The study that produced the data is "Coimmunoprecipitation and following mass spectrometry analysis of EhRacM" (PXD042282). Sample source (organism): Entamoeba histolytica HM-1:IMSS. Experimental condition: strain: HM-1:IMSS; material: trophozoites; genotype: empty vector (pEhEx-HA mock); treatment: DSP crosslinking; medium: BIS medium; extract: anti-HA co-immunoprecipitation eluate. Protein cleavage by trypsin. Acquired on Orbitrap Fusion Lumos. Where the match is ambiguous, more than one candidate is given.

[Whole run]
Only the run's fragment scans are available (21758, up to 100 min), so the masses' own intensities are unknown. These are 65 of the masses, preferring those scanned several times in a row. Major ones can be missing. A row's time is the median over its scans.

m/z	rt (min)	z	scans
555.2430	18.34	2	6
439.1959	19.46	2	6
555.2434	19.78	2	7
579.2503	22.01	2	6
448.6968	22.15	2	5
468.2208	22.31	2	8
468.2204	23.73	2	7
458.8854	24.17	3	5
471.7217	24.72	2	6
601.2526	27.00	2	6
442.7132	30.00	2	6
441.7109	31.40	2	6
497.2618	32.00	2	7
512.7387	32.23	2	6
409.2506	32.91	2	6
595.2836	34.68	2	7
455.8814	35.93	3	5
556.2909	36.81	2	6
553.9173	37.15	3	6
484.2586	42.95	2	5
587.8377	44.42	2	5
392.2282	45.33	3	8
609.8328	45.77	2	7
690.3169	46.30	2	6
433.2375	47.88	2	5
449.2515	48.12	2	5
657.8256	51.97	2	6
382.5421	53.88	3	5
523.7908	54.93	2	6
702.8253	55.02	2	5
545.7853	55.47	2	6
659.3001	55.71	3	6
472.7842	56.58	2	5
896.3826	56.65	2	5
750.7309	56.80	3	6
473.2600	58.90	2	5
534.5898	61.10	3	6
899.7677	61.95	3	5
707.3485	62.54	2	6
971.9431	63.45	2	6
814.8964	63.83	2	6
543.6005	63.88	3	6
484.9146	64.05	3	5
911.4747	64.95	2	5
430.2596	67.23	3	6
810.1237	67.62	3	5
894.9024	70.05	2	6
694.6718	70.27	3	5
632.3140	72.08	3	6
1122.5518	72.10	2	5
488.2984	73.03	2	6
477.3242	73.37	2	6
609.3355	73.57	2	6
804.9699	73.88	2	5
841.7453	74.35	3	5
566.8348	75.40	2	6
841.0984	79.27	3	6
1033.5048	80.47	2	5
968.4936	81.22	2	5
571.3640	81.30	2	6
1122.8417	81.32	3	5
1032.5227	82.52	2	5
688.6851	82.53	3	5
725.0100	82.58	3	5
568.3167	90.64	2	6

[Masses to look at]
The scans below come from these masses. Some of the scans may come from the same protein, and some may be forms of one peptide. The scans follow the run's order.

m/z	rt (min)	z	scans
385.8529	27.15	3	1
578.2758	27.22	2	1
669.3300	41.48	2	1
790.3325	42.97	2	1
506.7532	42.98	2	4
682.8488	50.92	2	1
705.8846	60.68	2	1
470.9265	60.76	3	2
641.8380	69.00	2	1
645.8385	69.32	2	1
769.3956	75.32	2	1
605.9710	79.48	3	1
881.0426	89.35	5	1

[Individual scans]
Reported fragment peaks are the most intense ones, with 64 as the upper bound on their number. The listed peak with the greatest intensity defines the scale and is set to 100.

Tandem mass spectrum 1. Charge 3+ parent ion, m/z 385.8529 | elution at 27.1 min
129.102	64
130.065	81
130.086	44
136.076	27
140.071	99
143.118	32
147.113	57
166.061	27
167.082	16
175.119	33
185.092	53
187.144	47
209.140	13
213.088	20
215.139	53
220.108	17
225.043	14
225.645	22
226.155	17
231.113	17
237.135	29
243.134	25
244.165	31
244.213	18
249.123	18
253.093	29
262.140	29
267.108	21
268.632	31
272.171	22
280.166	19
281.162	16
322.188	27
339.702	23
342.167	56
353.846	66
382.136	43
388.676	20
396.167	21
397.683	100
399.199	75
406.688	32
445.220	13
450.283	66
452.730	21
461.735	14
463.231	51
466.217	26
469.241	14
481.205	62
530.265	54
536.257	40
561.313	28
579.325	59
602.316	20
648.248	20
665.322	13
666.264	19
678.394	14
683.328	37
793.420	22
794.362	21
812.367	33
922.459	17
Peak annotations: 147.113 y1 +K, 262.140 y2 +D, 399.199 y3 +H, 536.257 y4 +H, 268.632 y4^2+, 683.328 y5 +F, 342.167 y5^2+, 812.367 y6 +E, 406.688 y6^2+, 463.231 y7^2+ +L, 129.102 y1-H2O, 130.086 y1-NH3, 665.322 y5-H2O, 794.362 y6-H2O, 397.683 y6-H2O^2+, 213.088 b2-H2O
Sequence: ETLEFHHDK (confidence 99%)
From: Superoxide dismutase [Fe] (SODB, P34107)

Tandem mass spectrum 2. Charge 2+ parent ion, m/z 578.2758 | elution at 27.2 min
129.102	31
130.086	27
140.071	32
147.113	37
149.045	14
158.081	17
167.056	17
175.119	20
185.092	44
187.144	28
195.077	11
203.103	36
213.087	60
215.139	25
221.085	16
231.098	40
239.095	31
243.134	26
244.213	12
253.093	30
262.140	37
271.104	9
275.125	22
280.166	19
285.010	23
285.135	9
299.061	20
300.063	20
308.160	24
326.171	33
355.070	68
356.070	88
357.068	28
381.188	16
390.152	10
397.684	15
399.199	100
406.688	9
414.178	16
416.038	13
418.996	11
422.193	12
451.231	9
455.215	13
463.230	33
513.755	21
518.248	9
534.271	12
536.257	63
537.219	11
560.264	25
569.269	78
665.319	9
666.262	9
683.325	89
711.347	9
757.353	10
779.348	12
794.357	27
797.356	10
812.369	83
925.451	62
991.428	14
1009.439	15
Same neutral mass as scan 1, in a different charge state and at about the same time. The peaks in common include that scan's y1, y2, y3, y4, y5, y6, y6^2+ and y7^2+.
Peak annotations: 147.113 y1 +K, 262.140 y2 +D, 399.199 y3 +H, 536.257 y4 +H, 683.325 y5 +F, 812.369 y6 +E, 406.688 y6^2+, 925.451 y7 +L, 463.230 y7^2+, 513.755 y8^2+ +T, 231.098 b2 +ET, 757.353 b6, 1009.439 b8 +HD, 129.102 y1-H2O, 130.086 y1-NH3, 381.188 y3-H2O, 518.248 y4-H2O, 665.319 y5-H2O, 794.357 y6-H2O, 397.684 y6-H2O^2+, 213.087 b2-H2O, 326.171 b3-H2O, 455.215 b4-H2O, 991.428 b8-H2O, 203.103 a2, 569.269 prec-H2O^2+, 187.144 internal TL-CO, 215.139 internal TL, 243.134 internal LE, 253.093 internal HD, 275.125 internal HH, 285.135 internal FH, 390.152 internal HHD, 414.178 internal EFH, 422.193 internal FHH, 537.219 internal FHHD
Sequence: ETLEFHHDK (confidence 99%)
From: Superoxide dismutase [Fe] (SODB, P34107)

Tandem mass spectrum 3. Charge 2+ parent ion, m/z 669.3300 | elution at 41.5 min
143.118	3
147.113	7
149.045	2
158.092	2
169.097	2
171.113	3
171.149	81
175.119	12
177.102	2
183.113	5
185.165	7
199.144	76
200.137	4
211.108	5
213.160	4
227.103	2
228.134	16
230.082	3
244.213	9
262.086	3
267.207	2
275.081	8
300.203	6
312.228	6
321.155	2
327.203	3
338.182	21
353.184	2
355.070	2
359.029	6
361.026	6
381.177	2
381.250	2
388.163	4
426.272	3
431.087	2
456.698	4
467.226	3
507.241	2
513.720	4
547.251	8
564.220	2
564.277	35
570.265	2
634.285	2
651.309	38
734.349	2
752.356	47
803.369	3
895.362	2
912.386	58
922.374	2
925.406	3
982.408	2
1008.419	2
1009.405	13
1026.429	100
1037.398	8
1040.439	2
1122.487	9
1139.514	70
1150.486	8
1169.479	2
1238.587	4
Peak annotations: 175.119 y1 +R, 338.182 y2 +Y, 467.226 y3 +E, 564.277 y4 +P, 651.309 y5 +S, 752.356 y6 +T, 912.386 y7 +C[Carbamidomethyl], 456.698 y7^2+, 1026.429 y8 +N, 513.720 y8^2+, 1139.514 y9 +I, 570.265 y9^2+, 1238.587 y10 +V, 199.144 b2 +VV, 312.228 b3 +I, 426.272 b4 +N, 158.092 y1-NH3, 321.155 y2-NH3, 547.251 y4-NH3, 634.285 y5-NH3, 734.349 y6-H2O, 895.362 y7-NH3, 1008.419 y8-H2O, 1009.405 y8-NH3, 1122.487 y9-NH3, 171.149 a2, 185.165 internal VI-CO, 200.137 internal IN-CO, 213.160 internal VI, 227.103 internal PE, 228.134 internal IN, 262.086 internal C[Carbamidomethyl]T, 275.081 internal NC[Carbamidomethyl], 327.203 internal VIN, 388.163 internal INC[Carbamidomethyl]
Sequence: VVINC[Carbamidomethyl]TSPEYR (confidence 99%)
From: Uncharacterized protein (EHI_081710, C4M698)

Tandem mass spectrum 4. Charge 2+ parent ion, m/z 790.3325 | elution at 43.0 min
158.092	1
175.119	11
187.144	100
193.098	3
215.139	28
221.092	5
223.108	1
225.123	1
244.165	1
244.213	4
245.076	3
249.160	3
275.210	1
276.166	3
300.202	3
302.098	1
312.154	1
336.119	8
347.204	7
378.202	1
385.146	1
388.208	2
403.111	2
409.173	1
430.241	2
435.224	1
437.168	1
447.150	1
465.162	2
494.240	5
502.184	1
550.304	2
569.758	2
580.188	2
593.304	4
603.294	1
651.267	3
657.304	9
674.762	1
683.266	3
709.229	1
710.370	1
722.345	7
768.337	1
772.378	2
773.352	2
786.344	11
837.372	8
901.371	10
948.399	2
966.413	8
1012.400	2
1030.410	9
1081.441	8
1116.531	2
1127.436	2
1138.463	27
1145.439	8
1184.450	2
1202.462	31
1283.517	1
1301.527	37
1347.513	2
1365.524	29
Peak annotations: 175.119 y1 +R, 276.166 y2 +T, 347.204 y3 +A, 494.240 y4 +M[Oxidation], 657.304 y5 +Y, 786.344 y6 +E, 901.371 y7 +D, 1030.410 y8 +E, 1145.439 y9 +D, 1202.462 y10 +G, 1365.524 y11 +Y, 683.266 y11^2+, 215.139 b2 +TI, 378.202 b3 +Y, 435.224 b4 +G, 158.092 y1-NH3, 430.241 y4-CH4SO, 593.304 y5-CH4SO, 722.345 y6-CH4SO, 768.337 y6-H2O, 837.372 y7-CH4SO, 966.413 y8-CH4SO, 1012.400 y8-H2O, 1081.441 y9-CH4SO, 1127.436 y9-H2O, 1138.463 y10-CH4SO, 1184.450 y10-H2O, 1301.527 y11-CH4SO, 1347.513 y11-H2O, 651.267 y11-CH4SO^2+, 187.144 a2, 193.098 internal YG-CO, 221.092 internal YG, 245.076 internal DE, 302.098 internal GDE, 336.119 internal YGD, 465.162 internal YGDE
Sequence: TIYGDEDEYM[Oxidation]ATR (confidence 99%)
From: Protein kinase, putative (EHI_152540, C4LSU1)

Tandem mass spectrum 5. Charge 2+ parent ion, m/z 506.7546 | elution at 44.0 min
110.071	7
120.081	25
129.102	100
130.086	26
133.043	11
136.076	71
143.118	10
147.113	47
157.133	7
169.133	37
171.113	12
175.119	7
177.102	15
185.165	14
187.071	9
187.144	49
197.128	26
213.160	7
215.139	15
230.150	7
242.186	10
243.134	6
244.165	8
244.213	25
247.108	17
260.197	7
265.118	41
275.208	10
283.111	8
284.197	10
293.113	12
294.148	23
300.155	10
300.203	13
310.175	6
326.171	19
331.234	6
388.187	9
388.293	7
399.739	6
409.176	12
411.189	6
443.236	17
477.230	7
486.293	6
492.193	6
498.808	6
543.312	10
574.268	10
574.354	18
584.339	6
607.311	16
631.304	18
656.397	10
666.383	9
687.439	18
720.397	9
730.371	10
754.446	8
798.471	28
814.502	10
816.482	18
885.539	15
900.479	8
Peak annotations: 147.113 y1 +K, 260.197 y2 +L, 607.311 y5 +DTM, 720.397 y6 +I, 293.113 b2 +EY, 129.102 y1-H2O, 130.086 y1-NH3, 242.186 y2-H2O, 388.187 b3-H2O, 265.118 a2, 136.076 imm(Y)
Sequence: EYIDTMLK (confidence 60%) or EYLVVDM[Oxidation]K (confidence 10%)

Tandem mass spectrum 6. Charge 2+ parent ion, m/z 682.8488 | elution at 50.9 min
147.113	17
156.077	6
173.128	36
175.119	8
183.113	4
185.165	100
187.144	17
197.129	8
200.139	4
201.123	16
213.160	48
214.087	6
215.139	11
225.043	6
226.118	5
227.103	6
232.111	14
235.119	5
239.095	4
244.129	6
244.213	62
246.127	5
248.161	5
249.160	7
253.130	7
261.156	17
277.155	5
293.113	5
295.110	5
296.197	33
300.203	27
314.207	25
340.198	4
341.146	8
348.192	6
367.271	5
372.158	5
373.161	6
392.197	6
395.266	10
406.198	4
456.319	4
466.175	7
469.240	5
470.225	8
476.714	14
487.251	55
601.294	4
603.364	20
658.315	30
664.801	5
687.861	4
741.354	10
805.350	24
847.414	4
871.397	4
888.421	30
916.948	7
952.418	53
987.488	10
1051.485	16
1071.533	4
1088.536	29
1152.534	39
Peak annotations: 147.113 y1 +K, 261.156 y2 +N, 487.251 y4 +PE, 601.294 y5 +N, 658.315 y6 +G, 805.350 y7 +M[Oxidation], 952.418 y8 +F, 476.714 y8^2+, 1051.485 y9 +V, 1152.534 y10 +T, 213.160 b2 +VI, 314.207 b3 +T, 244.129 y2-NH3, 469.240 y4-H2O, 470.225 y4-NH3, 741.354 y7-CH4SO, 888.421 y8-CH4SO, 987.488 y9-CH4SO, 1088.536 y10-CH4SO, 296.197 b3-H2O, 395.266 b4-H2O, 185.165 a2, 173.128 internal TV-CO, 183.113 internal TV-H2O, 187.144 internal IT-CO, 197.129 internal IT-H2O, 201.123 internal TV, 215.139 internal IT, 227.103 internal PE, 295.110 internal FM[Oxidation], 341.146 internal NPE, 348.192 internal TVF, 466.175 internal FM[Oxidation]GN
Sequence: VITVFM[Oxidation]GNPENK (confidence 99%)
From: Uncharacterized protein (EHI_081710, C4M698)

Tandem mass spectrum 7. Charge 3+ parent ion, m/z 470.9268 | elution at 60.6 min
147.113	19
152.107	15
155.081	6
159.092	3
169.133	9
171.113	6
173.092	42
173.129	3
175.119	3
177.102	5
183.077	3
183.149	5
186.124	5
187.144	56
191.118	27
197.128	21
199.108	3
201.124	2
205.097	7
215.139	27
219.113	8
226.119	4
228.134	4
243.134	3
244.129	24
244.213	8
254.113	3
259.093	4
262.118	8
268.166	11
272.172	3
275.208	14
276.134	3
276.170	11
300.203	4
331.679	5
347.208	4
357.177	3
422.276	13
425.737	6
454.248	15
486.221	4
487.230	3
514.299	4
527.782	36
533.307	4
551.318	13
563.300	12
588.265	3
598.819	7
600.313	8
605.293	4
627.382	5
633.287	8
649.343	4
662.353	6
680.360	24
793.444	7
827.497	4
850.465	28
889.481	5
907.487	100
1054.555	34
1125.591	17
Peak annotations: 147.113 y1 +K, 275.208 y2 +K, 422.276 y3 +F, 551.318 y4 +E, 680.360 y5 +E, 793.444 y6 +L, 850.465 y7 +G, 425.737 y7^2+, 907.487 y8 +G, 454.248 y8^2+, 1054.555 y9 +F, 527.782 y9^2+, 1125.591 y10 +A, 563.300 y10^2+, 598.819 y11^2+ +A, 649.343 y12^2+ +T, 215.139 b2 +LT, 533.307 y4-H2O, 662.353 y5-H2O, 331.679 y5-H2O^2+, 889.481 y8-H2O, 197.128 b2-H2O, 268.166 b3-H2O, 600.313 b7-H2O, 187.144 a2, 155.081 internal TA-H2O, 171.113 internal GL, 173.092 internal TA, 177.102 internal FG-CO, 191.118 internal AF-CO, 205.097 internal FG, 219.113 internal AF, 226.119 internal TAA-H2O, 228.134 internal GGL, 243.134 internal LE, 244.129 internal TAA, 259.093 internal EE, 262.118 internal FGG, 276.134 internal AFG, 276.170 internal FK, 357.177 internal GGLE
Sequence: LTAAFGGLEEFKK (confidence 99%)
From: Superoxide dismutase [Fe] (SODB, P34107)

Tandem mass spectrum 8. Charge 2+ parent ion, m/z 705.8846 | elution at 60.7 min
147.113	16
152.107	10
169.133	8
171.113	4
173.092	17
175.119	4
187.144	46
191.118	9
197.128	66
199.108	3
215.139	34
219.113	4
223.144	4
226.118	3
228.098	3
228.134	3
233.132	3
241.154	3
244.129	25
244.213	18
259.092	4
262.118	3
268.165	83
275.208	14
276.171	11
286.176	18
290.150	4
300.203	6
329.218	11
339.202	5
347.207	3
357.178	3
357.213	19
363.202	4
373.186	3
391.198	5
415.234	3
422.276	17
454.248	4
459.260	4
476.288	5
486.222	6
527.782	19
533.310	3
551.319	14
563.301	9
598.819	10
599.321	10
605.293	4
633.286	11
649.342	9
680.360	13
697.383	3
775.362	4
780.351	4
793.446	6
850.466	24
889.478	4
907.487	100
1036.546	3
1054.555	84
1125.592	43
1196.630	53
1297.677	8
The same neutral mass as scan 7, in a different charge state and at about the same time. The peaks in common include scan 7's y8, y8^2+, y9, y9^2+, y10, y10^2+, y11^2+ and y12^2+.
Peak annotations: 147.113 y1 +K, 275.208 y2 +K, 422.276 y3 +F, 551.319 y4 +E, 680.360 y5 +E, 793.446 y6 +L, 850.466 y7 +G, 907.487 y8 +G, 454.248 y8^2+, 1054.555 y9 +F, 527.782 y9^2+, 1125.592 y10 +A, 563.301 y10^2+, 1196.630 y11 +A, 598.819 y11^2+, 1297.677 y12 +T, 649.342 y12^2+, 215.139 b2 +LT, 286.176 b3 +A, 357.213 b4 +A, 533.310 y4-H2O, 889.478 y8-H2O, 1036.546 y9-H2O, 197.128 b2-H2O, 268.165 b3-H2O, 339.202 b4-H2O, 187.144 a2, 329.218 a4, 171.113 internal GL, 173.092 internal TA, 191.118 internal AF-CO, 219.113 internal AF, 226.118 internal TAA-H2O, 228.134 internal GGL, 244.129 internal TAA, 259.092 internal EE, 262.118 internal FGG, 276.171 internal FK, 290.150 internal AAF, 357.178 internal GGLE, 391.198 internal TAAF, 599.321 y11^2+ isotope
Sequence: LTAAFGGLEEFKK (confidence 99%)
From: Superoxide dismutase [Fe] (SODB, P34107)

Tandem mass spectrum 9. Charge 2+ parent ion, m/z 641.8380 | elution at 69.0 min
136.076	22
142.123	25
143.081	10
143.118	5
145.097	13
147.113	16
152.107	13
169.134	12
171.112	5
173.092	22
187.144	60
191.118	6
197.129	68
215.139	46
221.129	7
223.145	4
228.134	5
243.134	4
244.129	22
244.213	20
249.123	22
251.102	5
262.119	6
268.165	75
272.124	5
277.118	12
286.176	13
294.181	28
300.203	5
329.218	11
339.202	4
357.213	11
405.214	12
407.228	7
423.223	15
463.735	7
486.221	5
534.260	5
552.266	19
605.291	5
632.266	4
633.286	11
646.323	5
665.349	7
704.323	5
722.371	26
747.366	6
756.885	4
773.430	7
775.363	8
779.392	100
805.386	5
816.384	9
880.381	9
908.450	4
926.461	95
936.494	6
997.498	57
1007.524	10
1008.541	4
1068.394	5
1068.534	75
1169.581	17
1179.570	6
Against scan 8, this peptide measures about 128.09 Da lighter. Shared peaks include that scan's b2, b3, b4 and y1. Shifted by that mass: scan 8's y3 to 294.181 (y2 here), y4 to 423.223 (y3 here), y5 to 552.266 (y4 here), y6 to 665.349 (y5 here), y7 to 722.371 (y6 here).
Peak annotations: 147.113 y1 +K, 294.181 y2 +F, 423.223 y3 +E, 552.266 y4 +E, 665.349 y5 +L, 722.371 y6 +G, 779.392 y7 +G, 926.461 y8 +F, 463.735 y8^2+, 997.498 y9 +A, 1068.534 y10 +A, 1169.581 y11 +T, 215.139 b2 +LT, 286.176 b3 +A, 357.213 b4 +A, 405.214 y3-H2O, 534.260 y4-H2O, 908.450 y8-H2O, 197.129 b2-H2O, 268.165 b3-H2O, 339.202 b4-H2O, 187.144 a2, 329.218 a4, 143.081 internal AA, 143.118 internal GL-CO, 145.097 internal TA-CO, 171.112 internal GL, 173.092 internal TA, 228.134 internal GGL, 243.134 internal LE, 244.129 internal TAA, 249.123 internal EF-CO, 262.119 internal FGG, 277.118 internal EF
Sequence: LTAAFGGLEEFK (confidence 99%)
From: Superoxide dismutase [Fe] (SODB, P34107)

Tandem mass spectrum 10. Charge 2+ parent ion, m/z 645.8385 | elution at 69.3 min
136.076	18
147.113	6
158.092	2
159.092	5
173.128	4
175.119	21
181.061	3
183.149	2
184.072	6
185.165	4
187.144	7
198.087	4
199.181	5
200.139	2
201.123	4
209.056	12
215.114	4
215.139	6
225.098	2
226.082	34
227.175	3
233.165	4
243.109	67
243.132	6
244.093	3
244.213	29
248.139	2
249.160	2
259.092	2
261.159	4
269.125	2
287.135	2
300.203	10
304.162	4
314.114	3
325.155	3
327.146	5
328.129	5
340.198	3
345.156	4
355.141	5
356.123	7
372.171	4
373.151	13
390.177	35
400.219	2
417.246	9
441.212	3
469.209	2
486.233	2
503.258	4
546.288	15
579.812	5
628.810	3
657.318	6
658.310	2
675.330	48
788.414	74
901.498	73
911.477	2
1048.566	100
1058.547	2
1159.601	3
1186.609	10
Peak annotations: 175.119 y1 +R, 304.162 y2 +E, 417.246 y3 +L, 546.288 y4 +E, 675.330 y5 +E, 788.414 y6 +I, 901.498 y7 +L, 1048.566 y8 +F, 243.109 b2 +NQ, 390.177 b3 +F, 503.258 b4 +L, 158.092 y1-NH3, 287.135 y2-NH3, 400.219 y3-NH3, 657.318 y5-H2O, 658.310 y5-NH3, 1159.601 y9-NH3, 579.812 y9-H2O^2+, 225.098 b2-H2O, 226.082 b2-NH3, 373.151 b3-NH3, 486.233 b4-NH3, 215.114 a2, 199.181 internal LI-CO, 215.139 internal IE-CO, 227.175 internal LI, 233.165 internal FL-CO, 243.132 internal IE, 259.092 internal EE, 261.159 internal FL
Sequence: NQFLIEELER (confidence 99%)
From: Uncharacterized protein (EHI_152070, C4LSP6)

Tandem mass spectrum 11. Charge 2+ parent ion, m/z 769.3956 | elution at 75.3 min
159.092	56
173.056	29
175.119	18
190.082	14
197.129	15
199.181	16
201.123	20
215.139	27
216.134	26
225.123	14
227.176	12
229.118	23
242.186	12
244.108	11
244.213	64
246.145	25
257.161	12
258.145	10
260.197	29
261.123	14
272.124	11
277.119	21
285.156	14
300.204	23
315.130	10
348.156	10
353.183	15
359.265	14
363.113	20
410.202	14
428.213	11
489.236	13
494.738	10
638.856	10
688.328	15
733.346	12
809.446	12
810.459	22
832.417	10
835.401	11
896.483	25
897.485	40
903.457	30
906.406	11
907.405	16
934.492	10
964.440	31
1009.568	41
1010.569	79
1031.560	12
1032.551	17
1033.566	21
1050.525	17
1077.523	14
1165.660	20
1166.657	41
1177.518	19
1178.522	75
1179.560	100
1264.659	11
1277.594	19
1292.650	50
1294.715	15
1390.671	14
Peak annotations: 246.145 y2 +IN, 216.134 b2 +SK, 832.417 b7, 903.457 b8 +A, 1050.525 b9 +F, 1179.560 b10 +E, 1292.650 b11 +L, 229.118 y2-NH3, 1264.659 a11
Sequence: SKPYIDQAFELIN (confidence 99%)
From: Uncharacterized protein (EHI_081710, C4M698)

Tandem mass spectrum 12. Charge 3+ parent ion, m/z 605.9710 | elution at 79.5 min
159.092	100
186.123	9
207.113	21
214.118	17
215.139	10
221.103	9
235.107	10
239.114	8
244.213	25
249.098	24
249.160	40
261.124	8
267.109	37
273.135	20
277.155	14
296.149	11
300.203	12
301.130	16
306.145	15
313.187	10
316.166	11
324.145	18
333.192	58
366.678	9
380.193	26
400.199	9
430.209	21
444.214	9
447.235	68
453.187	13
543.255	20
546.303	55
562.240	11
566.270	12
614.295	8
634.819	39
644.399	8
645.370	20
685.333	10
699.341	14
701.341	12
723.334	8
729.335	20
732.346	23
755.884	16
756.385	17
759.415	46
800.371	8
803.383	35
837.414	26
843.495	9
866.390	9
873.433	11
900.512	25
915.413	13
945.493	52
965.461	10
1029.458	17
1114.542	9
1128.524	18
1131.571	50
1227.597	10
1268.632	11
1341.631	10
Peak annotations: 333.192 y2 +WK, 447.235 y3 +N, 546.303 y4 +V, 645.370 y5 +V, 759.415 y6 +N, 945.493 y7 +W, 1131.571 y8 +W, 1268.632 y9 +H, 634.819 y9^2+, 699.341 y10^2+ +E, 755.884 y11^2+ +L, 837.414 y12^2+ +Y, 306.145 b3 +AAY, 685.333 b6 +LEH, 316.166 y2-NH3, 430.209 y3-NH3, 1114.542 y8-NH3, 186.123 internal NV-CO, 207.113 internal AY-CO, 214.118 internal NV, 235.107 internal AY, 239.114 internal EH-CO, 249.098 internal EH-H2O, 249.160 internal YL-CO, 267.109 internal EH, 273.135 internal WN-CO, 277.155 internal YL, 296.149 internal HW-CO, 301.130 internal WN, 313.187 internal NVV, 324.145 internal HW, 380.193 internal LEH, 400.199 internal WNV, 453.187 internal EHW, 543.255 internal YLEH, 566.270 internal LEHW, 159.092 imm(W), 756.385 y11^2+ isotope
Sequence: AAYLEHWWNVVNWK (confidence 99%)
From: Superoxide dismutase [Fe] (SODB, P34107)

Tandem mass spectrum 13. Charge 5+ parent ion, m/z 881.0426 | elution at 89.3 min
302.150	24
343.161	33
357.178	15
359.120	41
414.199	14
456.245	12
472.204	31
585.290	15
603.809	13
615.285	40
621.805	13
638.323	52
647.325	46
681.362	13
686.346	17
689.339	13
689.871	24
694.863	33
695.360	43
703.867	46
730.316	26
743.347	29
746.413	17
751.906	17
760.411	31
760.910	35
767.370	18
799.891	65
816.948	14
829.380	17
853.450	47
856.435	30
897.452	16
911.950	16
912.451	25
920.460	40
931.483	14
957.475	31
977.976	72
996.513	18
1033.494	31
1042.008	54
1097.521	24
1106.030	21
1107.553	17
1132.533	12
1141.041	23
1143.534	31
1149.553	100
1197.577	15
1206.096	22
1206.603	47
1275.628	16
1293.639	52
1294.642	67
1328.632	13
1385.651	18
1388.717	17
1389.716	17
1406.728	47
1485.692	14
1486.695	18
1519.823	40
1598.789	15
Peak annotations: 615.285 y5, 730.316 y6 +D, 829.380 y7 +V, 957.475 y8 +K, 1143.534 y10 +AD, 621.805 y11^2+ +V, 1485.692 y13 +NE, 743.347 y13^2+, 1598.789 y14 +I, 799.891 y14^2+, 856.435 y15^2+ +I, 920.460 y16^2+ +Q, 977.976 y17^2+ +D, 1042.008 y18^2+ +Q, 1106.030 y19^2+ +Q, 1149.553 y20^2+ +S, 1206.096 y21^2+ +I, 414.199 b4, 1107.553 b10, 1206.603 b11 +V, 603.809 b11^2+, 1293.639 b12 +S, 647.325 b12^2+, 1406.728 b13 +L, 703.867 b13^2+, 1519.823 b14 +I, 760.411 b14^2+, 816.948 b15^2+ +I, 931.483 b17^2+ +ND, 911.950 y16-NH3^2+, 1033.494 y18-NH3^2+, 1097.521 y19-NH3^2+, 1141.041 y20-NH3^2+, 1197.577 y21-NH3^2+, 1275.628 b12-H2O, 638.323 b12-H2O^2+, 1388.717 b13-H2O, 1389.716 b13-NH3, 694.863 b13-H2O^2+, 695.360 b13-NH3^2+, 751.906 b14-NH3^2+, 343.161 internal IND, 357.178 internal ENL, 359.120 internal NDE, 456.245 internal IIND, 472.204 internal INDE, 760.910 b14^2+ isotope, 912.451 y16-NH3^2+ isotope, 1294.642 b12 isotope, 1486.695 y13 isotope
Sequence: LGENLNTVHEVSLIINDEISQQDQIINEVADKVDHTDSR (confidence 99%)
From: t-SNARE coiled-coil homology domain-containing protein (EHI_106240, A0A8U0WP06)

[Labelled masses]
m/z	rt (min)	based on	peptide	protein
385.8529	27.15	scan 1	ETLEFHHDK	SODB
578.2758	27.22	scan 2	ETLEFHHDK	SODB
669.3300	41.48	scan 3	VVINC[Carbamidomethyl]TSPEYR	Uncharacterized protein (C4M698)
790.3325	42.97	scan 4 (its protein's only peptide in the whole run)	TIYGDEDEYM[Oxidation]ATR	Protein kinase, putative (C4LSU1) (rests on one peptide)
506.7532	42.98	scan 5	EYIDTMLK (uncertain)	-
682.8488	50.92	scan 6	VITVFM[Oxidation]GNPENK	Uncharacterized protein (C4M698)
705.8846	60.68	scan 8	LTAAFGGLEEFKK	SODB
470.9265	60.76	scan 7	LTAAFGGLEEFKK	SODB
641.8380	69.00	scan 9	LTAAFGGLEEFK	SODB
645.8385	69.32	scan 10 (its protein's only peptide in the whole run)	NQFLIEELER	Uncharacterized protein (C4LSP6) (rests on one peptide)
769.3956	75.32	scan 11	SKPYIDQAFELIN	Uncharacterized protein (C4M698)
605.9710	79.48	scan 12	AAYLEHWWNVVNWK	SODB
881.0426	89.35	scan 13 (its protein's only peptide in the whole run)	LGENLNTVHEVSLIINDEISQQDQIINEVADKVDHTDSR	t-SNARE coiled-coil homology domain-containing protein (A0A8U0WP06) (rests on one peptide)

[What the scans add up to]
- Scans 1, 2, 7, 8, 9 and 12: 4 peptides of Superoxide dismutase [Fe] (SODB, P34107). These scans cover residues 22-30, 97-109 and 171-184 of its 190 residues.
- Scans 3, 6 and 11: 3 peptides of Uncharacterized protein (EHI_081710, C4M698). These scans cover residues 19-29, 237-248 and 306-318 of its 318 residues.